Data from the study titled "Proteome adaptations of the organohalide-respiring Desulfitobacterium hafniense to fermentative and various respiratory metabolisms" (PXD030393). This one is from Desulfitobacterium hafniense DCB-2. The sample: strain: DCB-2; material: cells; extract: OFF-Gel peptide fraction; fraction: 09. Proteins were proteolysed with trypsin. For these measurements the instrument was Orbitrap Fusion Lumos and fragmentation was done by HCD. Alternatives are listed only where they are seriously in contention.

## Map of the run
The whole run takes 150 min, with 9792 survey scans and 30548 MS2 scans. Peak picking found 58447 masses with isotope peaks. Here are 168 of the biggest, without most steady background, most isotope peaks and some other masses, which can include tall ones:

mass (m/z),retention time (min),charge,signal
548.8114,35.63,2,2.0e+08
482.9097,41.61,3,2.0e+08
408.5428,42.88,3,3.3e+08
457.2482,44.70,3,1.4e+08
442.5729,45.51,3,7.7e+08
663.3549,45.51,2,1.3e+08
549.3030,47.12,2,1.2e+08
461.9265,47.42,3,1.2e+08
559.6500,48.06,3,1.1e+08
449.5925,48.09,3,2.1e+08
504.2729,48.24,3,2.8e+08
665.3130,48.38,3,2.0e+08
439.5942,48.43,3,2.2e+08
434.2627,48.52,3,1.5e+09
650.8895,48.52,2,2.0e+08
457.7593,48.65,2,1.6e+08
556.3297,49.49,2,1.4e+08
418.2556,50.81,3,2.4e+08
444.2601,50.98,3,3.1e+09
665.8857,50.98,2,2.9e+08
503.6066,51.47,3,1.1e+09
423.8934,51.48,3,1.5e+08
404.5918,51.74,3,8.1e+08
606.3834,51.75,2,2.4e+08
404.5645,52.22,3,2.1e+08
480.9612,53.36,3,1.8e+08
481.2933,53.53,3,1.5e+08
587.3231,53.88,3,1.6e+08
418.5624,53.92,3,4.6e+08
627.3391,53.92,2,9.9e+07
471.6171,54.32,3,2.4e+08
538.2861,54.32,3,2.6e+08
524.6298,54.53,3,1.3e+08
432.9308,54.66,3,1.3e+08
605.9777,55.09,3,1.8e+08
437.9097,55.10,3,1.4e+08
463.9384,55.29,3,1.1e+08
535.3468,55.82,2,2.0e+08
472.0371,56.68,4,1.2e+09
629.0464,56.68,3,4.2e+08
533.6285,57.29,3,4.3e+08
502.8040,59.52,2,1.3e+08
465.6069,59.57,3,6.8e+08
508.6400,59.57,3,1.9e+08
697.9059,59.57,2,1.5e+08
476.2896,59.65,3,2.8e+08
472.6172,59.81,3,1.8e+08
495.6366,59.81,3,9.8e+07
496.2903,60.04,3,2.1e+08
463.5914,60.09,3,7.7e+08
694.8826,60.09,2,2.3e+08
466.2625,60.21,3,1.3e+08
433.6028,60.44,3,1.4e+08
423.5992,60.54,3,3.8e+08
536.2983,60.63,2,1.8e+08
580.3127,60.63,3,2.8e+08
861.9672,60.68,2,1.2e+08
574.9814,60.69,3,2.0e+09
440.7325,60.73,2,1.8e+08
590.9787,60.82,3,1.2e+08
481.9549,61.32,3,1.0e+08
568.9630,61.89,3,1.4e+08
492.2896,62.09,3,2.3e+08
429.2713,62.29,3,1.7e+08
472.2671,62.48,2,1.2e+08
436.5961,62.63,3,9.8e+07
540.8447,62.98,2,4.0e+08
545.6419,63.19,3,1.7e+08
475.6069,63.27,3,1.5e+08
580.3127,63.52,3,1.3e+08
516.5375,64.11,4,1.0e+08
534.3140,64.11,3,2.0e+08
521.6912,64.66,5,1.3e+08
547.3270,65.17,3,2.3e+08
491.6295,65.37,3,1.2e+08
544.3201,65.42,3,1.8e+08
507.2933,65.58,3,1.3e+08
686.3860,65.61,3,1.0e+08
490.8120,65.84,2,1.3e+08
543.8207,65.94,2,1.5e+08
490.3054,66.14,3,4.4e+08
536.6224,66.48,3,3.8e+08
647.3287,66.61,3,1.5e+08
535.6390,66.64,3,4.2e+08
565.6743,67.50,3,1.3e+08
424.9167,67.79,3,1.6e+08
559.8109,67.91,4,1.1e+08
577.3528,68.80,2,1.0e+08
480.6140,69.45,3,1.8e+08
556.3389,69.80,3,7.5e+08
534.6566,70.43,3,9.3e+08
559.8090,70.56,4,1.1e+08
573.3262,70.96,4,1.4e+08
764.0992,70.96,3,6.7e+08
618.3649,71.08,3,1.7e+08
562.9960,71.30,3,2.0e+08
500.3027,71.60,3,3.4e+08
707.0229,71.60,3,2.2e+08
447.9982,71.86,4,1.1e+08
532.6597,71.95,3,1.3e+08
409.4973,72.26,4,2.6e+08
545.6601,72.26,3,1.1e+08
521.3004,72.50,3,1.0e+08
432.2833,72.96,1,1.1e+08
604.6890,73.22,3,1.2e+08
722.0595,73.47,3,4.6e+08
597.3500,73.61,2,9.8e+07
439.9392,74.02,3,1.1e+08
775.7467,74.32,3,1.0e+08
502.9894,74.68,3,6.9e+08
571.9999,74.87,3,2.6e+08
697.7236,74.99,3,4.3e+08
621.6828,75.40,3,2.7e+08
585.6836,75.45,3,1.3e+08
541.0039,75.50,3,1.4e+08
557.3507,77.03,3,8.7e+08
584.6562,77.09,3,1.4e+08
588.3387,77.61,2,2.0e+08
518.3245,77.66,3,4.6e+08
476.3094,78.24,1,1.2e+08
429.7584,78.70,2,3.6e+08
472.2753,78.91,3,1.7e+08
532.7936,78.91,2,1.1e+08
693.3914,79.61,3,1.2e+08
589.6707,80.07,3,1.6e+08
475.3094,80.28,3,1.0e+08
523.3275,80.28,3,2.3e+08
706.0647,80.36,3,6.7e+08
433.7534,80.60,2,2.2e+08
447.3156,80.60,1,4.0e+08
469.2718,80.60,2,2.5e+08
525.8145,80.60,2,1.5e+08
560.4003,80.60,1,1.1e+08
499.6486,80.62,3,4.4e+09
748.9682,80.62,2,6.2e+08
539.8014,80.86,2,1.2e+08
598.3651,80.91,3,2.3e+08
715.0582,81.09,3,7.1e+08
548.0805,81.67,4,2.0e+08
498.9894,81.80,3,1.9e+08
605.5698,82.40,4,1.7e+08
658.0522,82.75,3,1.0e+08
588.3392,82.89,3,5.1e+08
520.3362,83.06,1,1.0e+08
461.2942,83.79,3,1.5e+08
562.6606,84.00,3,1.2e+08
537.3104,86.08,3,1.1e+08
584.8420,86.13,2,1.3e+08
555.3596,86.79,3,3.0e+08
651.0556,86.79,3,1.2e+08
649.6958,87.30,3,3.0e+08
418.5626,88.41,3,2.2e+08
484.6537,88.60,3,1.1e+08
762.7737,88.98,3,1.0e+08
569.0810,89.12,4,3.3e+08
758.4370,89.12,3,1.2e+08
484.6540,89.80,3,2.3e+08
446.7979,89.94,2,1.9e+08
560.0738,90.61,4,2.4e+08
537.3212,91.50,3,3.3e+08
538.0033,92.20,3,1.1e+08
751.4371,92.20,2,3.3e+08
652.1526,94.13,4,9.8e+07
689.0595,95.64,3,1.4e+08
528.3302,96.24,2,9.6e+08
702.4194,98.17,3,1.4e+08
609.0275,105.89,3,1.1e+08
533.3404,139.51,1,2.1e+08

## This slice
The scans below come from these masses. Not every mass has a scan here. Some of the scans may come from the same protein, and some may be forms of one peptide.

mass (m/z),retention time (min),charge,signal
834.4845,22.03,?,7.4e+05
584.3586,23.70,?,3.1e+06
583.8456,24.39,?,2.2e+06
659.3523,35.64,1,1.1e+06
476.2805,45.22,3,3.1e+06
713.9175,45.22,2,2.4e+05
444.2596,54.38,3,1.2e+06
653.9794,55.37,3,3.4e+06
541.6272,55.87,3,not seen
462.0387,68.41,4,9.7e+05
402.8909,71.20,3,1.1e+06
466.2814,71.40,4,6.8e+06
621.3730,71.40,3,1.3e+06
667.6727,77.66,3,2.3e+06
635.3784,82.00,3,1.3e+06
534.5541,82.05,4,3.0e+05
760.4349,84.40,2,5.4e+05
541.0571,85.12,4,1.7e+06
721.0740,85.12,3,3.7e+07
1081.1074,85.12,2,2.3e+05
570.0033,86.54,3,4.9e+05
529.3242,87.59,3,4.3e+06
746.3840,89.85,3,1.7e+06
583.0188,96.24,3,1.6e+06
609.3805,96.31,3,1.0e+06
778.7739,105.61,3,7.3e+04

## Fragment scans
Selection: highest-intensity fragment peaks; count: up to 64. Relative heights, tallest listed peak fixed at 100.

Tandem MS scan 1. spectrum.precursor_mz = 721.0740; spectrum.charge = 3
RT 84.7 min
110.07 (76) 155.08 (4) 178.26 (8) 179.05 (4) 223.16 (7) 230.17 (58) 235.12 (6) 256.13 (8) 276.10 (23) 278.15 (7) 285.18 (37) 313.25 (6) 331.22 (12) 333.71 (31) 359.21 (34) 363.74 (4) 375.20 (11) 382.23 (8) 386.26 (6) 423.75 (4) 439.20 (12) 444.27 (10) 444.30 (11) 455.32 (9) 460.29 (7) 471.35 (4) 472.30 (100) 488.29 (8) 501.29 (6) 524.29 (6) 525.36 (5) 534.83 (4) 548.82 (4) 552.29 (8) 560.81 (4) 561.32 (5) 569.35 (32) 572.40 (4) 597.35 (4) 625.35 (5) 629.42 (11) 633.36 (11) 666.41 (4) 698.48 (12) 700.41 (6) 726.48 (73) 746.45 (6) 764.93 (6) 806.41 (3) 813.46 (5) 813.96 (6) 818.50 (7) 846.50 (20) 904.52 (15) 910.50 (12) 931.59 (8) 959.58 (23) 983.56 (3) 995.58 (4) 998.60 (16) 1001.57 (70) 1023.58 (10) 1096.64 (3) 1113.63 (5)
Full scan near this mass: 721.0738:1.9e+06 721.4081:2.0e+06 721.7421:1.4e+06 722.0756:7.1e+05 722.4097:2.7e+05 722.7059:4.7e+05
Putative peptide: (tmt)-ELPPPM(ox)LHPGTLK(tmt)PC(cam)
Estimated confidence: very high
Source protein: tryptophan synthase (Dhaf_0861, B8FX38)
Fragment matches:
110.07 → H immonium
155.08 → int. PG
179.05 → y1
230.17 → tag ion
235.12 → int. HP
256.13 → int. PGT
276.10 → y2
331.22 → a1
359.21 → b1
439.20 → int. PPPM(ox)
444.30 → a2
455.32 → int. K(tmt)P
471.35 → int. LK(tmt)
472.30 → b2
501.29 → y7++
552.29 → int. PPPM(ox)L
560.81 → y8-H2O++
561.32 → y8-H2O++ 13C
569.35 → b3
572.40 → int. TLK(tmt)
629.42 → int. GTLK(tmt)
633.36 → y3
666.41 → b4
726.48 → int. PGTLK(tmt)
746.45 → y4
764.93 → b12++
846.50 → b6-CH4SO
904.52 → y6
910.50 → b6
959.58 → b7-CH4SO
983.56 → y7-H2O
995.58 → a7
1001.57 → y7
1023.58 → b7
1096.64 → b8-CH4SO

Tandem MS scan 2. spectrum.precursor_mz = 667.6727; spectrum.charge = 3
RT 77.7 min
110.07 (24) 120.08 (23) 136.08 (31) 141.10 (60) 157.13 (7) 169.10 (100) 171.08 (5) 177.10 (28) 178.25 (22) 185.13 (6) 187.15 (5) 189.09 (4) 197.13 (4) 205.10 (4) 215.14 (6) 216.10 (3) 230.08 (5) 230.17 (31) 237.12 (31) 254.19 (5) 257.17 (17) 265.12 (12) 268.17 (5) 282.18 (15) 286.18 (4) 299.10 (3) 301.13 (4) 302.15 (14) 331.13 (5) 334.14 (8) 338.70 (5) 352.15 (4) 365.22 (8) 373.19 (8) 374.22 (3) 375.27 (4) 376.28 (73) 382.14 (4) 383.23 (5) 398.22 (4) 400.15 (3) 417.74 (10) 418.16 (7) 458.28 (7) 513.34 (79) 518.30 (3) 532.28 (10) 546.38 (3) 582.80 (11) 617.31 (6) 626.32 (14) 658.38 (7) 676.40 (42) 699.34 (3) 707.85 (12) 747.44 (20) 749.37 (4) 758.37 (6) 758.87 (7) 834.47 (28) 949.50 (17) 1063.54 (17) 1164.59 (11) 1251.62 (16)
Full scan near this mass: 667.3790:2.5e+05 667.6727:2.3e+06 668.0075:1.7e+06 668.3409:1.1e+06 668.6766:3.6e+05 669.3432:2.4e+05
Putative peptide: GFPAITYSTNDSAYHK(tmt)
Estimated confidence: very high
Source protein: Extracellular solute-binding protein family 5 (Dhaf_3016, B8FZX8)
Fragment matches:
110.07 → H immonium
120.08 → F immonium
136.08 → Y immonium
141.10 → int. PA-CO
157.13 → int. AI-CO
169.10 → int. PA
171.08 → int. ST-H2O
177.10 → a2
185.13 → int. AI
187.15 → int. IT-CO
189.09 → int. ST
197.13 → int. IT-H2O
205.10 → b2
215.14 → int. IT
216.10 → int. TN
230.08 → int. ND
230.17 → tag ion
237.12 → int. TY-CO
257.17 → y2++
265.12 → int. TY
268.17 → int. AIT-H2O
282.18 → int. PAI
286.18 → int. AIT
301.13 → int. YH
302.15 → b3
331.13 → int. TND
334.14 → int. TYS-H2O
338.70 → y3++
352.15 → int. TYS
373.19 → b4
374.22 → y4++
376.28 → y1
383.23 → int. PAIT
417.74 → y5++
418.16 → int. STND
513.34 → y2
532.28 → y7++
582.80 → y8++
617.31 → y9-H2O++
626.32 → y9++
676.40 → y3
707.85 → y10++
747.44 → y4
749.37 → y11-H2O++
758.37 → y11++
758.87 → y11++ 13C
834.47 → y5
949.50 → y6
1063.54 → y7
1164.59 → y8
1251.62 → y9

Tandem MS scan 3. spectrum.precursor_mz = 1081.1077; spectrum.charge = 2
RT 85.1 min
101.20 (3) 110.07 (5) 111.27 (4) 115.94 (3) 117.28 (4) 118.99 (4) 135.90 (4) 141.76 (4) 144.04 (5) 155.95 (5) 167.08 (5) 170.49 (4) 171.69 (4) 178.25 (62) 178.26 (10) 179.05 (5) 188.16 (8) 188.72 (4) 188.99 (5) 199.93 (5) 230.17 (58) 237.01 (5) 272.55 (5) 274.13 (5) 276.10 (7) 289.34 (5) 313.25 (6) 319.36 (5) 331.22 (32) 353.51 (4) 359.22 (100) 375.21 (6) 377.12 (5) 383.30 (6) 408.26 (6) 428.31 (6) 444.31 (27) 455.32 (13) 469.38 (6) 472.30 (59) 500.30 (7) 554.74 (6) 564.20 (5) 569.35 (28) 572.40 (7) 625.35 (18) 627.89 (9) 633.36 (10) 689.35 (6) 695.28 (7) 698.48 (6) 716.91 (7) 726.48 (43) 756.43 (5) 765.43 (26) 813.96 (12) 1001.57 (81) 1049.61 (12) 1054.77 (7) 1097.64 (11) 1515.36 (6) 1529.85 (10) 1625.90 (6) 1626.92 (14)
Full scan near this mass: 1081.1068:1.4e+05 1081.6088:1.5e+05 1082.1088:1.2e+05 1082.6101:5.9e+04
Same neutral mass as scan 1, in a different charge state and at about the same time. Recurring here: scan 1's b1, b2, b3, y1, y2, y3 and y7.
Putative peptide: (tmt)-ELPPPM(ox)LHPGTLK(tmt)PC(cam)
Estimated confidence: high
Source protein: tryptophan synthase (Dhaf_0861, B8FX38)
Fragment matches:
110.07 → H immonium
179.05 → y1
230.17 → tag ion
276.10 → y2
331.22 → a1
359.22 → b1
444.31 → a2
455.32 → int. K(tmt)P
472.30 → b2
569.35 → b3
572.40 → int. TLK(tmt)
633.36 → y3
689.35 → int. PPPM(ox)LH
726.48 → int. PGTLK(tmt)
1001.57 → y7
1625.90 → y13-CH4SO

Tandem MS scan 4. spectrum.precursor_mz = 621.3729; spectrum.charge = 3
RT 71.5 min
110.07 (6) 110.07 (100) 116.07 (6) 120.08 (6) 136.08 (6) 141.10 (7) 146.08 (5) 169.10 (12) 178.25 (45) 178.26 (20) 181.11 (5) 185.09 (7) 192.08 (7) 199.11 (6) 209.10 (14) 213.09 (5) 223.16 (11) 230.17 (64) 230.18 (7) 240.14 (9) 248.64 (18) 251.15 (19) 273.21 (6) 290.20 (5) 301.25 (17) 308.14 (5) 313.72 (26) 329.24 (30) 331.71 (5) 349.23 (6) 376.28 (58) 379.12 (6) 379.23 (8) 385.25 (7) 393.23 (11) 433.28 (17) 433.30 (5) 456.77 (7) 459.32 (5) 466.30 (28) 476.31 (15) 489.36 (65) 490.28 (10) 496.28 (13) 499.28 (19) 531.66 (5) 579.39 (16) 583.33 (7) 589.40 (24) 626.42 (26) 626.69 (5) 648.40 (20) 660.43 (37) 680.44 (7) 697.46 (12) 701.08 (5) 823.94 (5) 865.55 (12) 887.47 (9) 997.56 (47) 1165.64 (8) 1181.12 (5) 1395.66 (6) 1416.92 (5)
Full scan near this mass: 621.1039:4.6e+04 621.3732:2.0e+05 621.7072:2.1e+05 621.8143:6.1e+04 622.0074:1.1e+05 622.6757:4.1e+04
Putative peptide: (tmt)-VHLTTTDPAAHLK(tmt)
Estimated confidence: very high
Source protein: Arsenite-activated ATPase ArsA (Dhaf_1189, B8G132)
Fragment matches:
110.07 → H immonium
141.10 → int. PA-CO
169.10 → int. PA
181.11 → int. AH-CO
185.09 → int. DP-CO
209.10 → int. AH
213.09 → int. DP
223.16 → int. HL-CO
230.17 → tag ion
240.14 → int. PAA
251.15 → int. HL
290.20 → b3++
301.25 → a1
313.72 → y3++
329.24 → b1
331.71 → b4-H2O++
349.23 → y4++
376.28 → y1
433.28 → y6++
466.30 → b2
489.36 → y2
490.28 → b7-H2O++
499.28 → b7++
579.39 → b3
583.33 → b9++
626.42 → y3
680.44 → b4
697.46 → y4
865.55 → y6
997.56 → b7
1165.64 → b9

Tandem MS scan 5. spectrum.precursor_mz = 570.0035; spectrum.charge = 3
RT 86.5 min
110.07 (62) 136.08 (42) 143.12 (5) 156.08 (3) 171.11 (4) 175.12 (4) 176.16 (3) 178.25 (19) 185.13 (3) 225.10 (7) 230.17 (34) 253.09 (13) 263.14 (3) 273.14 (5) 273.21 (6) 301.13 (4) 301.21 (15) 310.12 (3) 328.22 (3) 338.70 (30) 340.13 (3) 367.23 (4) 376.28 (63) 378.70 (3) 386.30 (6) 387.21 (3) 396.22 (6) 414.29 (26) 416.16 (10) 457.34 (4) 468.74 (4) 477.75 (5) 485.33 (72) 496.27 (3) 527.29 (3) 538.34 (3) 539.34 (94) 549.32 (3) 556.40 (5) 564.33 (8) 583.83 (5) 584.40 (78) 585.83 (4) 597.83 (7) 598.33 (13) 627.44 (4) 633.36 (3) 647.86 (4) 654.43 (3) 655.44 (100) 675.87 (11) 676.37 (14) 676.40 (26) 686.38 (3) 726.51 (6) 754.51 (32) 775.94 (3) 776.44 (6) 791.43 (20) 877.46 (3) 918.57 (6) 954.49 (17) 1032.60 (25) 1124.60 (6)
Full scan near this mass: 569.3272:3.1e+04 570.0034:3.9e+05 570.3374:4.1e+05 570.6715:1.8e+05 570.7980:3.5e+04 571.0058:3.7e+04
Putative peptide: unidentified

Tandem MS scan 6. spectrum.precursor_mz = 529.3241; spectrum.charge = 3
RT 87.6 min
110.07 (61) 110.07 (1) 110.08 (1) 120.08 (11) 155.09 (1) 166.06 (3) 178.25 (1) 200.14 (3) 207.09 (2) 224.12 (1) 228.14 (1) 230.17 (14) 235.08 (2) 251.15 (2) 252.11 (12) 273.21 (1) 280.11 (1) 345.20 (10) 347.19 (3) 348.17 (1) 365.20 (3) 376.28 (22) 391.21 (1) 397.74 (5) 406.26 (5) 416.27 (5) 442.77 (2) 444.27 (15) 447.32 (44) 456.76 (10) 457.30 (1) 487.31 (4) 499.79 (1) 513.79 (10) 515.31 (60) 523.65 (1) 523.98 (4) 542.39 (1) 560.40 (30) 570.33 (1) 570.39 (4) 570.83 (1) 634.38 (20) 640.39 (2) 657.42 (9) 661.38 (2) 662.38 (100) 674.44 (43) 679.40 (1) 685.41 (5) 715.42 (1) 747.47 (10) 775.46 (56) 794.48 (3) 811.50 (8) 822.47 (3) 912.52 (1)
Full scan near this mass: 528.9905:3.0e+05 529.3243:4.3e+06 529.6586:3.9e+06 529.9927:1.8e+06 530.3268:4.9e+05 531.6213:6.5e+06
Putative peptide: (tmt)-DVAFIHNLAK(tmt)
Estimated confidence: very high
Source protein: Dihydropteroate synthase DHPS (Dhaf_1108, B8FZU4)
Fragment matches:
110.07 → H immonium
120.08 → F immonium
200.14 → int. NL-CO
224.12 → int. HN-CO
228.14 → int. NL
230.17 → tag ion
251.15 → int. IH
252.11 → int. HN
345.20 → b1
365.20 → int. IHN
376.28 → y1
397.74 → y5-NH3++
406.26 → y5++
416.27 → a2
444.27 → b2
447.32 → y2
456.76 → b6++
487.31 → a3
513.79 → b7++
515.31 → b3
523.65 → precursor-NH3+++
542.39 → y3-H2O
560.40 → y3
570.33 → b8++
570.83 → b8++ 13C
634.38 → a4
657.42 → y4-NH3
662.38 → b4
674.44 → y4
747.47 → a5
775.46 → b5
794.48 → y5-NH3
811.50 → y5
912.52 → b6

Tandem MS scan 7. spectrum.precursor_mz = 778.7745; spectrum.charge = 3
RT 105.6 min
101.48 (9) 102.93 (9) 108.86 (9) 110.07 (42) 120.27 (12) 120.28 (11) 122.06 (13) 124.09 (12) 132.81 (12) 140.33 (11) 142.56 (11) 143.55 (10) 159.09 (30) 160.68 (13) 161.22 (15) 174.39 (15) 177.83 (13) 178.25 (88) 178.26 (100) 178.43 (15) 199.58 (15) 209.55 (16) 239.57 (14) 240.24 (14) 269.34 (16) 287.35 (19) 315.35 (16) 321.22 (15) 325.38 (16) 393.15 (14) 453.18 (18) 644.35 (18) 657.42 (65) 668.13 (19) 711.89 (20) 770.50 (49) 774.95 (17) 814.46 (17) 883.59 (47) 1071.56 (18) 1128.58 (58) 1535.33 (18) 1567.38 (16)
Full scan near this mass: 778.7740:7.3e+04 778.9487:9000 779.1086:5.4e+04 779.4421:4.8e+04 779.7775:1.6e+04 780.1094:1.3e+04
Putative peptide: (tmt)-TIVNLLWHGGAEAVAVNGQR
Estimated confidence: high
Source protein: DUF881 domain-containing protein (Dhaf_0147, B8FZD2)
Fragment matches:
110.07 → H immonium
159.09 → W immonium
644.35 → y6
657.42 → b4
770.50 → b5
814.46 → y8
883.59 → b6
1071.56 → y11
1128.58 → y12

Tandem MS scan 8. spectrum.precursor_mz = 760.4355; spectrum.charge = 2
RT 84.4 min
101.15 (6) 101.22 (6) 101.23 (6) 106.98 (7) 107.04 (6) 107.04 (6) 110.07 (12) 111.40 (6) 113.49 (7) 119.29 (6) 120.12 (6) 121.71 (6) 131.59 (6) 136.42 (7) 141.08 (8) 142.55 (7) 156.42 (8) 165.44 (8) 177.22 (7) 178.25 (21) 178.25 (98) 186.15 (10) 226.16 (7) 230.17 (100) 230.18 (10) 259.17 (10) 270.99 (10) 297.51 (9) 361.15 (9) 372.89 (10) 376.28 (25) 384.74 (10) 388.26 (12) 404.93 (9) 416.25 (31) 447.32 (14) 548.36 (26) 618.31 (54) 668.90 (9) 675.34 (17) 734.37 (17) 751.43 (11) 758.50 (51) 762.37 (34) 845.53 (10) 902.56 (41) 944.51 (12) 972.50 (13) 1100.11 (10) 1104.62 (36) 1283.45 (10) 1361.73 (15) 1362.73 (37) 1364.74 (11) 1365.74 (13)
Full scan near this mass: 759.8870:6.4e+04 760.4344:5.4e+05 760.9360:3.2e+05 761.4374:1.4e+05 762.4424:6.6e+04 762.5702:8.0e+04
Putative peptide: (tmt)-WSDGSPLTAK(tmt)
Estimated confidence: very high
Source protein: Extracellular solute-binding protein family 5 (Dhaf_3016, B8FZX8)
Fragment matches:
230.17 → tag ion
376.28 → y1
388.26 → a1
416.25 → b1
447.32 → y2
548.36 → y3
618.31 → b3
675.34 → b4
734.37 → a5
751.43 → precursor-H2O++
758.50 → y5
762.37 → b5
845.53 → y6
902.56 → y7
944.51 → a7
972.50 → b7
1104.62 → y9

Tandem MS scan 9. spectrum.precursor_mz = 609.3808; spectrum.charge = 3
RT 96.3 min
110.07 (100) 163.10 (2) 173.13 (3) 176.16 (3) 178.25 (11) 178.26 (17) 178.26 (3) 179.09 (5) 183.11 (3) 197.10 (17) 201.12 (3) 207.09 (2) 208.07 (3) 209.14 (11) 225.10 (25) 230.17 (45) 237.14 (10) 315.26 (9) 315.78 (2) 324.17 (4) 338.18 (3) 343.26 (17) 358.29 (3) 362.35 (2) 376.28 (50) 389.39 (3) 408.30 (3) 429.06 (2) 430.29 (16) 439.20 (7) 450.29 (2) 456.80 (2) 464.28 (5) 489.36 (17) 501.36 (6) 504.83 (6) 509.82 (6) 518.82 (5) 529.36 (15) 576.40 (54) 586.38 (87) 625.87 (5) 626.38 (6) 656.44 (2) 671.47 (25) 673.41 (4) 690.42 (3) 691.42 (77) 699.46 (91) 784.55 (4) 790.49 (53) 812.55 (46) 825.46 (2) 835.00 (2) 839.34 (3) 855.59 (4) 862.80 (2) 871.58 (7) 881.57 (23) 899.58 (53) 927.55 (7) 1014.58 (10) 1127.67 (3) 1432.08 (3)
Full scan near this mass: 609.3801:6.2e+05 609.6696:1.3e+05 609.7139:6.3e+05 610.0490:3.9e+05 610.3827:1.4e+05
Putative peptide: (tmt)-LSVGIISHVDSIK(tmt)
Estimated confidence: very high
Source protein: Nuclease SbcCD subunit C (Dhaf_0760, B8FW38)
Fragment matches:
110.07 → H immonium
173.13 → int. IS-CO
183.11 → int. IS-H2O
197.10 → int. SH-CO
201.12 → int. IS
207.09 → int. SH-H2O
209.14 → int. HV-CO
225.10 → int. SH
230.17 → tag ion
237.14 → int. HV
315.26 → a1
324.17 → int. SHV
338.18 → int. ISH
343.26 → b1
376.28 → y1
430.29 → b2
439.20 → int. SHVD
464.28 → y6++
489.36 → y2
501.36 → a3
509.82 → b8-H2O++
518.82 → b8++
529.36 → b3
576.40 → y3
586.38 → b4
625.87 → b10++
626.38 → b10++ 13C
671.47 → a5
673.41 → y4-H2O
691.42 → y4
699.46 → b5
784.55 → a6
790.49 → y5
812.55 → b6
871.58 → a7
881.57 → b7-H2O
899.58 → b7
927.55 → y6
1014.58 → y7
1127.67 → y8

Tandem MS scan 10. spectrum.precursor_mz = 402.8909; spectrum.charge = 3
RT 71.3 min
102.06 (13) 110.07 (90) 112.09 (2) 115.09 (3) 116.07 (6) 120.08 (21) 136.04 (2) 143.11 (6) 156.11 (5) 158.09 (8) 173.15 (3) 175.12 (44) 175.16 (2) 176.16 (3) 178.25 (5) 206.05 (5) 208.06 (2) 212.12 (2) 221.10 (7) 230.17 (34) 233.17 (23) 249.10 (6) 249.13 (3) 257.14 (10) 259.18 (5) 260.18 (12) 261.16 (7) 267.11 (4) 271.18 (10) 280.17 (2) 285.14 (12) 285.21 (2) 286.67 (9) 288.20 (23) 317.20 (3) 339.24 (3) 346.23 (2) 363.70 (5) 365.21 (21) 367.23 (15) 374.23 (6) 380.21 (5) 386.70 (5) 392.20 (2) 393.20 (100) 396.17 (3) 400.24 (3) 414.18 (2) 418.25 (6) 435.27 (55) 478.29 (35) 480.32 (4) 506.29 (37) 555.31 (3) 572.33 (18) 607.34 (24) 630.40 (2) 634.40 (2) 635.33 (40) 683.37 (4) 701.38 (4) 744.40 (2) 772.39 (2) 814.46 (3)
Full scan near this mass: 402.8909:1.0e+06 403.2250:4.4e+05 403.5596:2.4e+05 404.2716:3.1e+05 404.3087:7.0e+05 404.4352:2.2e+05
Putative peptide: (tmt)-M(diox)LEHFIR
Estimated confidence: high
Source protein: Glutamine--tRNA ligase (glnS, B8G0E0)
Fragment matches:
102.06 → E immonium
110.07 → H immonium
112.09 → R-NH3 immonium
120.08 → F immonium
158.09 → y1-NH3
175.12 → y1
230.17 → tag ion
233.17 → int. FI-CO
249.10 → int. EH-H2O
257.14 → int. HF-CO
261.16 → int. FI
267.11 → int. EH
271.18 → y2-NH3
285.14 → int. HF
286.67 → y4++
288.20 → y2
365.21 → a1
386.70 → b4++
393.20 → b1
396.17 → int. EHF-H2O
414.18 → int. EHF
418.25 → y3-NH3
435.27 → y3
478.29 → a2
506.29 → b2
555.31 → y4-NH3
572.33 → y4
607.34 → a3
635.33 → b3
683.37 → y5-H2O
701.38 → y5
744.40 → a4
772.39 → b4
814.46 → y6

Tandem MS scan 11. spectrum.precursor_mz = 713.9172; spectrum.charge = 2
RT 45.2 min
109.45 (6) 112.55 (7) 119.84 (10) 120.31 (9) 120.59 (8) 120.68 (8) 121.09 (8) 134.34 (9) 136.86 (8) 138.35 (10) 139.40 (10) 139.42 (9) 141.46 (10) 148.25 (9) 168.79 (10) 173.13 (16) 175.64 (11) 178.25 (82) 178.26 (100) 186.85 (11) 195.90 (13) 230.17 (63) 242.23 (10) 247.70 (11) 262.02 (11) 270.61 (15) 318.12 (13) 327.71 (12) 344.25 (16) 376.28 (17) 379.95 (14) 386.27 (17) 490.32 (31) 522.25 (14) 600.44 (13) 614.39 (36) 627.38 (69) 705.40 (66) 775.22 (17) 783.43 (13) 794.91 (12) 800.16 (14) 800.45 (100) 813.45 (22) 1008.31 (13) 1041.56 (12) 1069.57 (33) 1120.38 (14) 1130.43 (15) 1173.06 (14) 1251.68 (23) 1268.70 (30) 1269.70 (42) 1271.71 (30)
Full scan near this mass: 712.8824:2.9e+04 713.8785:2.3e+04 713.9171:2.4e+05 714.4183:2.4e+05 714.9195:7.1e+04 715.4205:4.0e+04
Putative peptide: (tmt)-RLDADHNK(tmt)
Estimated confidence: high
Source protein: Glutamine--tRNA ligase (glnS, B8G0E0)
Fragment matches:
230.17 → tag ion
376.28 → y1
386.27 → b1
490.32 → y2
614.39 → b3
627.38 → y3
705.40 → precursor-NH3++
783.43 → b5-NH3
800.45 → b5
813.45 → y5
1041.56 → y7

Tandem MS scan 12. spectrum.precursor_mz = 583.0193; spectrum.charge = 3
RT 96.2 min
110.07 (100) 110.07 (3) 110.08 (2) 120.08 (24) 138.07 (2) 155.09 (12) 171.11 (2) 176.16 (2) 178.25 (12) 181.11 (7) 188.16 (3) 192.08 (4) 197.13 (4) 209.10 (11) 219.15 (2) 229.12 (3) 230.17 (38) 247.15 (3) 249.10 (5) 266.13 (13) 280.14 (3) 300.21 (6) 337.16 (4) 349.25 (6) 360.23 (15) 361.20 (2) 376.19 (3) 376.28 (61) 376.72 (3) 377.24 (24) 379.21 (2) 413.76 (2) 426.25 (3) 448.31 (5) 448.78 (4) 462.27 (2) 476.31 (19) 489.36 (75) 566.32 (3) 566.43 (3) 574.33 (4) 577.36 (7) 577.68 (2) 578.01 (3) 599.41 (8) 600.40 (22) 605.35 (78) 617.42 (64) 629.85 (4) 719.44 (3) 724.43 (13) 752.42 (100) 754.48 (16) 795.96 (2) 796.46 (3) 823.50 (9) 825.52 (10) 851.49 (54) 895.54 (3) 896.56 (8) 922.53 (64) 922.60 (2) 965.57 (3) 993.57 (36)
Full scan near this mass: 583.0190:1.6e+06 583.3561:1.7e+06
Putative peptide: (tmt)-FVEFVAAHQLK(tmt)
Estimated confidence: very high
Source protein: Nuclease SbcCD subunit C (Dhaf_0760, B8FW38)
Fragment matches:
110.07 → H immonium
120.08 → F immonium
171.11 → int. VA
181.11 → int. AH-CO
209.10 → int. AH
219.15 → int. FV-CO
229.12 → int. VE
230.17 → tag ion
247.15 → int. FV
266.13 → int. HQ
280.14 → int. AAH
337.16 → int. AHQ
349.25 → a1
376.19 → int. VEF
376.28 → y1
377.24 → b1
379.21 → int. HQL
448.31 → a2
448.78 → y6++
476.31 → b2
489.36 → y2
577.36 → a3
599.41 → y3-H2O
600.40 → y3-NH3
605.35 → b3
617.42 → y3
629.85 → b9++
724.43 → a4
752.42 → b4
754.48 → y4
823.50 → a5
825.52 → y5
851.49 → b5
896.56 → y6
922.53 → b6
965.57 → a7
993.57 → b7

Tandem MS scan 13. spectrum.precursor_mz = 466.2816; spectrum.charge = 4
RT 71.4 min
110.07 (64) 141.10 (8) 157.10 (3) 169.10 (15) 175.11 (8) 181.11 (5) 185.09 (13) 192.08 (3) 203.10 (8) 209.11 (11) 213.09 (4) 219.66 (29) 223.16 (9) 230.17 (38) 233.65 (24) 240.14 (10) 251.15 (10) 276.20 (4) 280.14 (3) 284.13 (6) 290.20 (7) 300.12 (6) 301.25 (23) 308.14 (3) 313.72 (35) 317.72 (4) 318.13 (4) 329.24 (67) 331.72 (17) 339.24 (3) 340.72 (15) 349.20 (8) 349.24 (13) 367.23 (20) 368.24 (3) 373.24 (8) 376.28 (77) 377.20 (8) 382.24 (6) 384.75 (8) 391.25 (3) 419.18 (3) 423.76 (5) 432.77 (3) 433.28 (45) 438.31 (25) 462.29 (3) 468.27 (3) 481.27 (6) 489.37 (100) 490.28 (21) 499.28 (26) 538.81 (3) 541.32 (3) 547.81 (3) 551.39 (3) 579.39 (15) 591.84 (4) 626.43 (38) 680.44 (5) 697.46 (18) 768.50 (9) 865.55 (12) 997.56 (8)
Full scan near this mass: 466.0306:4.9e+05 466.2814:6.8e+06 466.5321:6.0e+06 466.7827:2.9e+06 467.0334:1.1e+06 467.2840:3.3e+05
The same neutral mass as scan 4, in a different charge state and at about the same time. Recurring here: scan 4's y1, y2, y3, y3++, y4, y4++, y6 and y6++.
Putative peptide: (tmt)-VHLTTTDPAAHLK(tmt)
Estimated confidence: very high
Source protein: Arsenite-activated ATPase ArsA (Dhaf_1189, B8G132)
Fragment matches:
110.07 → H immonium
141.10 → int. PA-CO
169.10 → int. PA
175.11 → int. TT-CO
181.11 → int. AH-CO
185.09 → int. DP-CO
203.10 → int. TT
209.11 → int. AH
213.09 → int. DP
223.16 → int. HL-CO
230.17 → tag ion
233.65 → b2++
240.14 → int. PAA
251.15 → int. HL
280.14 → int. AAH
284.13 → int. DPA
290.20 → b3++
300.12 → int. TTD-H2O
301.25 → a1
313.72 → y3++
318.13 → int. TTD
329.24 → b1
331.72 → b4-H2O++
340.72 → b4++
349.24 → y4++
376.28 → y1
377.20 → int. PAAH
382.24 → b5-H2O++
384.75 → y5++
391.25 → b5++
419.18 → int. TTTD
432.77 → b6-H2O++
433.28 → y6++
438.31 → a2
489.37 → y2
490.28 → b7-H2O++
499.28 → b7++
538.81 → b8-H2O++
541.32 → y8++
547.81 → b8++
551.39 → a3
579.39 → b3
591.84 → y9++
626.43 → y3
680.44 → b4
697.46 → y4
768.50 → y5
865.55 → y6
997.56 → b7

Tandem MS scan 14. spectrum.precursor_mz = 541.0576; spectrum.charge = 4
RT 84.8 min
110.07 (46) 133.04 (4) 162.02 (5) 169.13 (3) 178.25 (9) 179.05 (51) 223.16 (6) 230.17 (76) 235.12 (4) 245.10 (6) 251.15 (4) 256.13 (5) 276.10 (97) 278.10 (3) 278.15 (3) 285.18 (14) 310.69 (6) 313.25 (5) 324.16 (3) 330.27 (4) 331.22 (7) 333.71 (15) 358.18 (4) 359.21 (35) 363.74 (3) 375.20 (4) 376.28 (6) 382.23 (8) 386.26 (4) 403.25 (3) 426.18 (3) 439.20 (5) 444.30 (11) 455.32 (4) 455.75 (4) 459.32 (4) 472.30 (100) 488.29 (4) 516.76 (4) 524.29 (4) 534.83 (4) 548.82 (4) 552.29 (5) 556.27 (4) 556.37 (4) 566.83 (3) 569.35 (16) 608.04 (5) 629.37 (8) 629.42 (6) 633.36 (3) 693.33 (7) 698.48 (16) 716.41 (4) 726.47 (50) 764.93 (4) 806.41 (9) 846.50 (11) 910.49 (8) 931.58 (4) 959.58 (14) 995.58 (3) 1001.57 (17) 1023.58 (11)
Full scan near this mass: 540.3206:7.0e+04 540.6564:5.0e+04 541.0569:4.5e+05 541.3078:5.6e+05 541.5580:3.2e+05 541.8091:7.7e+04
Same neutral mass as scan 3, in a different charge state and at about the same time. The peaks in common include that scan's b1, b2, b3, y1, y2, y3 and y7.
Putative peptide: (tmt)-ELPPPM(ox)LHPGTLK(tmt)PC(cam)
Estimated confidence: high
Source protein: tryptophan synthase (Dhaf_0861, B8FX38)
Fragment matches:
110.07 → H immonium
133.04 → C(cam) immonium
179.05 → y1
223.16 → int. LH-CO
230.17 → tag ion
235.12 → int. HP
245.10 → int. PM(ox)
251.15 → int. LH
256.13 → int. PGT
276.10 → y2
331.22 → a1
358.18 → int. PM(ox)L
359.21 → b1
439.20 → int. PPPM(ox)
444.30 → a2
455.32 → int. K(tmt)P
472.30 → b2
552.29 → int. PPPM(ox)L
569.35 → b3
629.37 → b13+++
629.42 → int. GTLK(tmt)
633.36 → y3
726.47 → int. PGTLK(tmt)
764.93 → b12++
846.50 → b6-CH4SO
910.49 → b6
959.58 → b7-CH4SO
995.58 → a7
1001.57 → y7
1023.58 → b7

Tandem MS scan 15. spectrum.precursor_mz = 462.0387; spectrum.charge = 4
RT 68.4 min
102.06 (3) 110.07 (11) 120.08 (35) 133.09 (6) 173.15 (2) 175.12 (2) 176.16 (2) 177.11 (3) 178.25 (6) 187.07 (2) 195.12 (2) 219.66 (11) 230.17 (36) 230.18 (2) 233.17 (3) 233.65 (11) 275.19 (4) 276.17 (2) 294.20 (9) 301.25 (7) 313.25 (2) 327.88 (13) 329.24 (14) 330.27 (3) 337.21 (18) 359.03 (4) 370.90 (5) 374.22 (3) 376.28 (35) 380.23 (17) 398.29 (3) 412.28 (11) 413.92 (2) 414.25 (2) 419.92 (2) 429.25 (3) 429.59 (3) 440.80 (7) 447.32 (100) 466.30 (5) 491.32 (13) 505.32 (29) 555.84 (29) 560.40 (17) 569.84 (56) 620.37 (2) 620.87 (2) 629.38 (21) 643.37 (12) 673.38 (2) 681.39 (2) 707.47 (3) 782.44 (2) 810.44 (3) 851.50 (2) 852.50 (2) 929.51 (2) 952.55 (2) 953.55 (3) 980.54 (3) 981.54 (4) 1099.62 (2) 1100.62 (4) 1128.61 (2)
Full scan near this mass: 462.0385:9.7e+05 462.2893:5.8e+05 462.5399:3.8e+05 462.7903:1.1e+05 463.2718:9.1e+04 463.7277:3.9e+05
Putative peptide: (tmt)-VHK(tmt)GEEFIAK(tmt)
Estimated confidence: very high
Source protein: Nuclease SbcCD subunit C (Dhaf_0760, B8FW38)
Fragment matches:
102.06 → E immonium
110.07 → H immonium
120.08 → F immonium
187.07 → int. GE
230.17 → tag ion
233.65 → b2++
275.19 → b3+++
294.20 → b4+++
301.25 → a1
329.24 → b1
337.21 → b5+++
376.28 → y1
380.23 → b6+++
412.28 → b3++
429.25 → b7+++
429.59 → b7+++ 13C
440.80 → b4++
447.32 → y2
466.30 → b2
505.32 → b5++
560.40 → y3
569.84 → b6++
643.37 → b7++
673.38 → int. K(tmt)GEE
681.39 → int. HK(tmt)GE
707.47 → y4

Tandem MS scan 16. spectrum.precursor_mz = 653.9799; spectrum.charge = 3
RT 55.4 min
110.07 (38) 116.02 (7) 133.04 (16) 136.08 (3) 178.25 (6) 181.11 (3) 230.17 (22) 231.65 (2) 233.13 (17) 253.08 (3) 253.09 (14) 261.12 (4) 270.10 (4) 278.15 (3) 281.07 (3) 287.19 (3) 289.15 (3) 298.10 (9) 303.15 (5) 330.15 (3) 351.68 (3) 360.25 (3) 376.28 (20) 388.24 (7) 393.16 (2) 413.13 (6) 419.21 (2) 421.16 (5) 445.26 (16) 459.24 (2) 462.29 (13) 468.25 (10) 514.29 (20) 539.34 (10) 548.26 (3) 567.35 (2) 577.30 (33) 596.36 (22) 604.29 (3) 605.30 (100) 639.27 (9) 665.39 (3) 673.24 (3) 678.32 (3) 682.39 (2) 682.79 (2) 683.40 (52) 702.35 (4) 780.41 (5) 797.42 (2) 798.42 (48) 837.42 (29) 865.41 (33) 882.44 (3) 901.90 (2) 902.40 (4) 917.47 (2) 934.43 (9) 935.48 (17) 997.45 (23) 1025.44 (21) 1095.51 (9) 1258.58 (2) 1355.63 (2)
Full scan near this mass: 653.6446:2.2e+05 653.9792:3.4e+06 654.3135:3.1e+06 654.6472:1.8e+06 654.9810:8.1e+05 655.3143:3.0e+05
Putative peptide: (tmt)-GTGC(cam)PYC(cam)HDSGYK(tmt)
Estimated confidence: very high
Source protein: Type II secretion system protein E (Dhaf_3555, B8FQB2)
Fragment matches:
110.07 → H immonium
133.04 → C(cam) immonium
136.08 → Y immonium
230.17 → tag ion
233.13 → int. PY-CO
253.09 → int. HD
261.12 → int. PY
270.10 → int. C(cam)H-CO
287.19 → b1
298.10 → int. C(cam)H
360.25 → a2
376.28 → y1
388.24 → b2
413.13 → int. C(cam)HD
421.16 → int. C(cam)PY
445.26 → b3
459.24 → y6-H2O++
468.25 → y6++
539.34 → y2
548.26 → y7++
577.30 → a4
596.36 → y3
605.30 → b4
639.27 → b9++
665.39 → y4-H2O
673.24 → int. PYC(cam)HD
678.32 → y9++
682.79 → b10++
683.40 → y4
702.35 → b5
780.41 → y5-H2O
798.42 → y5
837.42 → a6
865.41 → b6
917.47 → y6-H2O
935.48 → y6
997.45 → a7
1025.44 → b7
1095.51 → y7
1258.58 → y8
1355.63 → y9

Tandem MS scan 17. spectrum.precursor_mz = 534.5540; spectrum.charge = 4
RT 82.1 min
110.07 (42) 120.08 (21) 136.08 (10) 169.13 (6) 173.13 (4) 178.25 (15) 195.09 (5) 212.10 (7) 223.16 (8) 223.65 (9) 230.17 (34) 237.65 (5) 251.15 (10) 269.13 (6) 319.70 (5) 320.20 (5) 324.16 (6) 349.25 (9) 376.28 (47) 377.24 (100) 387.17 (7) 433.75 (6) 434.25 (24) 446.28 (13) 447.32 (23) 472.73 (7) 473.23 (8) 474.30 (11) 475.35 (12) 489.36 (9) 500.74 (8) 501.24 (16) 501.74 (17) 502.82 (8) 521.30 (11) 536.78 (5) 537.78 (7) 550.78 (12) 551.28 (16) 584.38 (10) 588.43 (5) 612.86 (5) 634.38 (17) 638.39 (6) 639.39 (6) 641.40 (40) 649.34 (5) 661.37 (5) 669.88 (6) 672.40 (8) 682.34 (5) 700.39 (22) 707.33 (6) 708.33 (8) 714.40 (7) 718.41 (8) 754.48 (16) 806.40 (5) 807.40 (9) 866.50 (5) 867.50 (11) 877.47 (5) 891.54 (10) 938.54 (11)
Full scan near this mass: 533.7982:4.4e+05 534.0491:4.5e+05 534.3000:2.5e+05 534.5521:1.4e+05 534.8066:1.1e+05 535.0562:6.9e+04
Putative peptide: (tmt)-FPPEPNGYLHIGHAK(tmt)
Estimated confidence: very high
Source protein: Glutamine--tRNA ligase (glnS, B8G0E0)
Fragment matches:
110.07 → H immonium
120.08 → F immonium
136.08 → Y immonium
195.09 → int. GH
212.10 → int. PN
223.16 → int. LH-CO
230.17 → tag ion
251.15 → int. LH
269.13 → int. PNG
324.16 → int. PPE
349.25 → a1
376.28 → y1
377.24 → b1
446.28 → y6++
447.32 → y2
474.30 → b2
502.82 → y7++
584.38 → y3
612.86 → y9++
641.40 → y4
661.37 → y10-NH3++
669.88 → y10++
672.40 → a4
682.34 → int. PNGYLH
700.39 → b4
718.41 → y11++
754.48 → y5
891.54 → y6

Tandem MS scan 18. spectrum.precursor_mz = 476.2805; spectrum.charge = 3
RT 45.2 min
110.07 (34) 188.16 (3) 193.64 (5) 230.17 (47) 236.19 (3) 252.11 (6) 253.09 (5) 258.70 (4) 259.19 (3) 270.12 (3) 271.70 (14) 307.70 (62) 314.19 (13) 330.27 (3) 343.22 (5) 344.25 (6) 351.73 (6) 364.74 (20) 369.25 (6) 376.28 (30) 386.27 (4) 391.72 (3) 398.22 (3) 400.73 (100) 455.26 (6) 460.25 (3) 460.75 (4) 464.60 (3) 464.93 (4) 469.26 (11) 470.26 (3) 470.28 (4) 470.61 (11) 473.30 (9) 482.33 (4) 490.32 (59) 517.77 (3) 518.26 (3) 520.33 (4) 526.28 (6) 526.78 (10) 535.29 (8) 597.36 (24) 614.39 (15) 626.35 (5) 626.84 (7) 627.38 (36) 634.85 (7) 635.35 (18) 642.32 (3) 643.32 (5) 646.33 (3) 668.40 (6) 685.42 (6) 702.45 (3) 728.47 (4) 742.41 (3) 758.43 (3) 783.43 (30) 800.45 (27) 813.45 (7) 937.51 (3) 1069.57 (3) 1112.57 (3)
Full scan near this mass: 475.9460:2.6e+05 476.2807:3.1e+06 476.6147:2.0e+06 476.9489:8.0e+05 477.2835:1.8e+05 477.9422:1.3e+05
The same neutral mass as scan 11, at another charge and at about the same time. The peaks in common include that scan's b1, b3, b5, y1, y2, y3 and y5.
Putative peptide: (tmt)-RLDADHNK(tmt)
Estimated confidence: very high
Source protein: Glutamine--tRNA ligase (glnS, B8G0E0)
Fragment matches:
110.07 → H immonium
193.64 → b1++
230.17 → tag ion
252.11 → int. HN
253.09 → int. DH
307.70 → b3++
314.19 → y3++
343.22 → b4++
376.28 → y1
386.27 → b1
391.72 → b5-H2O++
398.22 → y5-H2O++
400.73 → b5++
460.25 → b6-H2O++
460.75 → b6-NH3++
469.26 → b6++
470.28 → precursor-H2O+++
470.61 → precursor-NH3+++
473.30 → y2-NH3
482.33 → b2-NH3
490.32 → y2
517.77 → b7-NH3++
526.28 → b7++
597.36 → b3-NH3
614.39 → b3
627.38 → y3
668.40 → b4-NH3
685.42 → b4
742.41 → y4
783.43 → b5-NH3
800.45 → b5
813.45 → y5
937.51 → b6

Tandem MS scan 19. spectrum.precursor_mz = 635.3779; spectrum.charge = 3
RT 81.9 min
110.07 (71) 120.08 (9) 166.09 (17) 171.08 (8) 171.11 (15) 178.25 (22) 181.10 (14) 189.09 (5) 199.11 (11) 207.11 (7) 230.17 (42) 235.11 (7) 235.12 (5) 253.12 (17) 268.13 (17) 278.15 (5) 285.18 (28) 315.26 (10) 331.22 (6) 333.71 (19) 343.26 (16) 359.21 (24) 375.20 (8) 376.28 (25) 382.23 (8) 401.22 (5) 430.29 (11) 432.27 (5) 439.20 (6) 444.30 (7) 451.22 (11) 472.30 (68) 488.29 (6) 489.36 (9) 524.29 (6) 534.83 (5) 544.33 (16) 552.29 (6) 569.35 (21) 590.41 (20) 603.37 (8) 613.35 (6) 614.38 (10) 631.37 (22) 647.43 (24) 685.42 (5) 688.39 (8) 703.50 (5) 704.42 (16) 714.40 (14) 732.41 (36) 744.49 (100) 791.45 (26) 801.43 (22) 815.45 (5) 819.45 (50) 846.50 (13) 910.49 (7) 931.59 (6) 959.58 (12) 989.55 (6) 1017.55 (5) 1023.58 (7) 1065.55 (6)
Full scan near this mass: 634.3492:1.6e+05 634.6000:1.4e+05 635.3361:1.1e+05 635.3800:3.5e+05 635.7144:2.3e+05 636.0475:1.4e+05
Against scan 1, the neutral mass is about 257.09 Da lighter. The peaks in common include that scan's b1, b2, b3, b6 and b7. Moved by the same mass: that scan's y3 to 376.28 (y1 here), y4 to 489.36 (y2 here), y6 to 647.43 (y4 here), y7 to 744.49 (y5 here).
Putative peptide: (tmt)-ELPPPM(ox)LHPGTLK(tmt)
Estimated confidence: high
Source protein: tryptophan synthase (Dhaf_0861, B8FX38)
Fragment matches:
110.07 → H immonium
230.17 → tag ion
331.22 → a1
359.21 → b1
376.28 → y1
432.27 → y6-H2O++
439.20 → int. PPPM(ox)
444.30 → a2
472.30 → b2
489.36 → y2
552.29 → int. PPPM(ox)L
569.35 → b3
590.41 → y3
647.43 → y4
744.49 → y5
846.50 → b6-CH4SO
910.49 → b6
959.58 → b7-CH4SO
1023.58 → b7

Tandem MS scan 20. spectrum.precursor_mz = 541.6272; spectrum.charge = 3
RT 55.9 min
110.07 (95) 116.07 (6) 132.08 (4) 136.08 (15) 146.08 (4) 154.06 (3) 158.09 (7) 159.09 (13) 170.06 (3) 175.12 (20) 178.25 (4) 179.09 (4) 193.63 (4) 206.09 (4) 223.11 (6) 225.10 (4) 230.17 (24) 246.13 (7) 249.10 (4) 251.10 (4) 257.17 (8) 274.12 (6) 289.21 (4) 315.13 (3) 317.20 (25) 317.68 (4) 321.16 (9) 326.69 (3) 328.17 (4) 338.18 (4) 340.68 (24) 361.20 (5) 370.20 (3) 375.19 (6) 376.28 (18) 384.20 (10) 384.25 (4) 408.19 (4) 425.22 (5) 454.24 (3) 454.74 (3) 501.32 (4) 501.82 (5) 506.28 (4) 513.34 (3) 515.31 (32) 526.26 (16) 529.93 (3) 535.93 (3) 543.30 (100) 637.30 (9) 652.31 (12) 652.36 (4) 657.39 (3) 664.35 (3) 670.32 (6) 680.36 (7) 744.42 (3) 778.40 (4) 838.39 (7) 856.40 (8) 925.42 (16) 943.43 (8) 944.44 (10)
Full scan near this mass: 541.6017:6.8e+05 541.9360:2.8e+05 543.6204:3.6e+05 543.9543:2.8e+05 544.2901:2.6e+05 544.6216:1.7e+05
Putative peptide: (tmt)-FEGTNTSGSHK(tmt)
Estimated confidence: very high
Source protein: tryptophan synthase (Dhaf_0861, B8FX38)
Fragment matches:
110.07 → H immonium
230.17 → tag ion
257.17 → y2++
376.28 → y1
506.28 → b2
513.34 → y2
657.39 → y4
664.35 → b4
744.42 → y5
778.40 → b5

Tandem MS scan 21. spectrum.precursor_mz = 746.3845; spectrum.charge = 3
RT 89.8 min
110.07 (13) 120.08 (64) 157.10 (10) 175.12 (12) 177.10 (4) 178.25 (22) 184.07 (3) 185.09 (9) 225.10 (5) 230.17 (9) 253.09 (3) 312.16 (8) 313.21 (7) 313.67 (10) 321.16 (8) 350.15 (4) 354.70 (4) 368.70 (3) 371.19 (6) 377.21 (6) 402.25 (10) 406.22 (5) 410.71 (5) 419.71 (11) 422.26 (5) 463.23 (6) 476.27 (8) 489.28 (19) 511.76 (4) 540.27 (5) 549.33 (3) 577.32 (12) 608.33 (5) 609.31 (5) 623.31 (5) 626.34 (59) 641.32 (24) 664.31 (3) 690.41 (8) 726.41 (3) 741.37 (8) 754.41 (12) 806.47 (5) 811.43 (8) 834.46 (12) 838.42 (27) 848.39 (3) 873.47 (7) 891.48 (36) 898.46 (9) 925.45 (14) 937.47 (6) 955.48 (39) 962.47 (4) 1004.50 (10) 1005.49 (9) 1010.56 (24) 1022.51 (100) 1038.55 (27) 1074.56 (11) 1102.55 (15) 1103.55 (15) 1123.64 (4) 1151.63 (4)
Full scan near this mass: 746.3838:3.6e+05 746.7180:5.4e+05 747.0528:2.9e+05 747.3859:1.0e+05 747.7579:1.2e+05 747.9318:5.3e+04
Putative peptide: (tmt)-M(ox)YTLGSGFIPSPN(deam)HSGGLR
Estimated confidence: very high
Source protein: tryptophan synthase (Dhaf_0861, B8FX38)
Fragment matches:
110.07 → H immonium
120.08 → F immonium
157.10 → int. PS-CO
175.12 → y1
185.09 → int. PS
225.10 → int. HS
230.17 → tag ion
253.09 → int. N(deam)H
313.67 → y6++
350.15 → int. PN(deam)H
371.19 → y7++
377.21 → b1
402.25 → y4
410.71 → y8-H2O++
419.71 → y8++
463.23 → y9++
476.27 → b2-CH4SO
489.28 → y5
511.76 → y10++
540.27 → b2
577.32 → b3-CH4SO
608.33 → y6-H2O
609.31 → y6-NH3
623.31 → b3-H2O
626.34 → y6
641.32 → b3
690.41 → b4-CH4SO
726.41 → a4
741.37 → y7
754.41 → b4
811.43 → b5
834.46 → b6-CH4SO
838.42 → y8
891.48 → b7-CH4SO
898.46 → b6
925.45 → y9
937.47 → b7-H2O
955.48 → b7
1004.50 → y10-H2O
1005.49 → y10-NH3
1022.51 → y10
1038.55 → b8-CH4SO
1074.56 → a8
1102.55 → b8
1103.55 → b8 13C
1151.63 → b9-CH4SO

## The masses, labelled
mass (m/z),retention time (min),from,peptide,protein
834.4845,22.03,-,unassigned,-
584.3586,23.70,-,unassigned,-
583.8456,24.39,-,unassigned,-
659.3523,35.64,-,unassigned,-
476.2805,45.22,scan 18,(tmt)-RLDADHNK(tmt),glnS
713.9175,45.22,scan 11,(tmt)-RLDADHNK(tmt),glnS
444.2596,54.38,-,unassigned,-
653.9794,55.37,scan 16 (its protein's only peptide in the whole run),(tmt)-GTGC(cam)PYC(cam)HDSGYK(tmt),Type II secretion system protein E (B8FQB2) (rests on one peptide)
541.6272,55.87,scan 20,(tmt)-FEGTNTSGSHK(tmt),tryptophan synthase (B8FX38)
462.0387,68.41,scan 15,(tmt)-VHK(tmt)GEEFIAK(tmt),Nuclease SbcCD subunit C (B8FW38)
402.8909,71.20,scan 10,(tmt)-M(diox)LEHFIR,glnS
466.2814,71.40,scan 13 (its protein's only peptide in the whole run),(tmt)-VHLTTTDPAAHLK(tmt),Arsenite-activated ATPase ArsA (B8G132) (rests on one peptide)
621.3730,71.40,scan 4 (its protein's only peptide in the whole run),(tmt)-VHLTTTDPAAHLK(tmt),Arsenite-activated ATPase ArsA (B8G132) (rests on one peptide)
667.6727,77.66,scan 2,GFPAITYSTNDSAYHK(tmt),Extracellular solute-binding protein family 5 (B8FZX8)
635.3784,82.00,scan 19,(tmt)-ELPPPM(ox)LHPGTLK(tmt),tryptophan synthase (B8FX38)
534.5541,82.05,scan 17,(tmt)-FPPEPNGYLHIGHAK(tmt),glnS
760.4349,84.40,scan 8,(tmt)-WSDGSPLTAK(tmt),Extracellular solute-binding protein family 5 (B8FZX8)
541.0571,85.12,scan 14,(tmt)-ELPPPM(ox)LHPGTLK(tmt)PC(cam),tryptophan synthase (B8FX38)
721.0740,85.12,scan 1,(tmt)-ELPPPM(ox)LHPGTLK(tmt)PC(cam),tryptophan synthase (B8FX38)
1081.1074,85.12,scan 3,(tmt)-ELPPPM(ox)LHPGTLK(tmt)PC(cam),tryptophan synthase (B8FX38)
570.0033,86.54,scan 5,unassigned,-
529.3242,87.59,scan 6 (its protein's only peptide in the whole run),(tmt)-DVAFIHNLAK(tmt),Dihydropteroate synthase DHPS (B8FZU4) (rests on one peptide)
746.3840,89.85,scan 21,(tmt)-M(ox)YTLGSGFIPSPN(deam)HSGGLR,tryptophan synthase (B8FX38)
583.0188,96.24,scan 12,(tmt)-FVEFVAAHQLK(tmt),Nuclease SbcCD subunit C (B8FW38)
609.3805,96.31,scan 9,(tmt)-LSVGIISHVDSIK(tmt),Nuclease SbcCD subunit C (B8FW38)
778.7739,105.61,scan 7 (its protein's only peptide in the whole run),(tmt)-TIVNLLWHGGAEAVAVNGQR,DUF881 domain-containing protein (B8FZD2) (rests on one peptide)

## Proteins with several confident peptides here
- Scans 1, 3, 14, 19, 20 and 21: 4 peptides of tryptophan synthase (Dhaf_0861, B8FX38). These scans cover residues 28-42, 105-115 and 324-342 of its 455 residues.
- Scans 2 and 8: 2 peptides of Extracellular solute-binding protein family 5 (Dhaf_3016, B8FZX8). These scans cover residues 108-117 and 388-403 of its 545 residues.
- Scans 9, 12 and 15: 3 peptides of Nuclease SbcCD subunit C (Dhaf_0760, B8FW38). These scans cover residues 389-398, 1012-1022 and 1127-1139 of its 1165 residues.
- Scans 10, 11, 17 and 18: 3 peptides of Glutamine--tRNA ligase (glnS, B8G0E0). These scans cover residues 31-45, 325-331 and 362-369 of its 540 residues.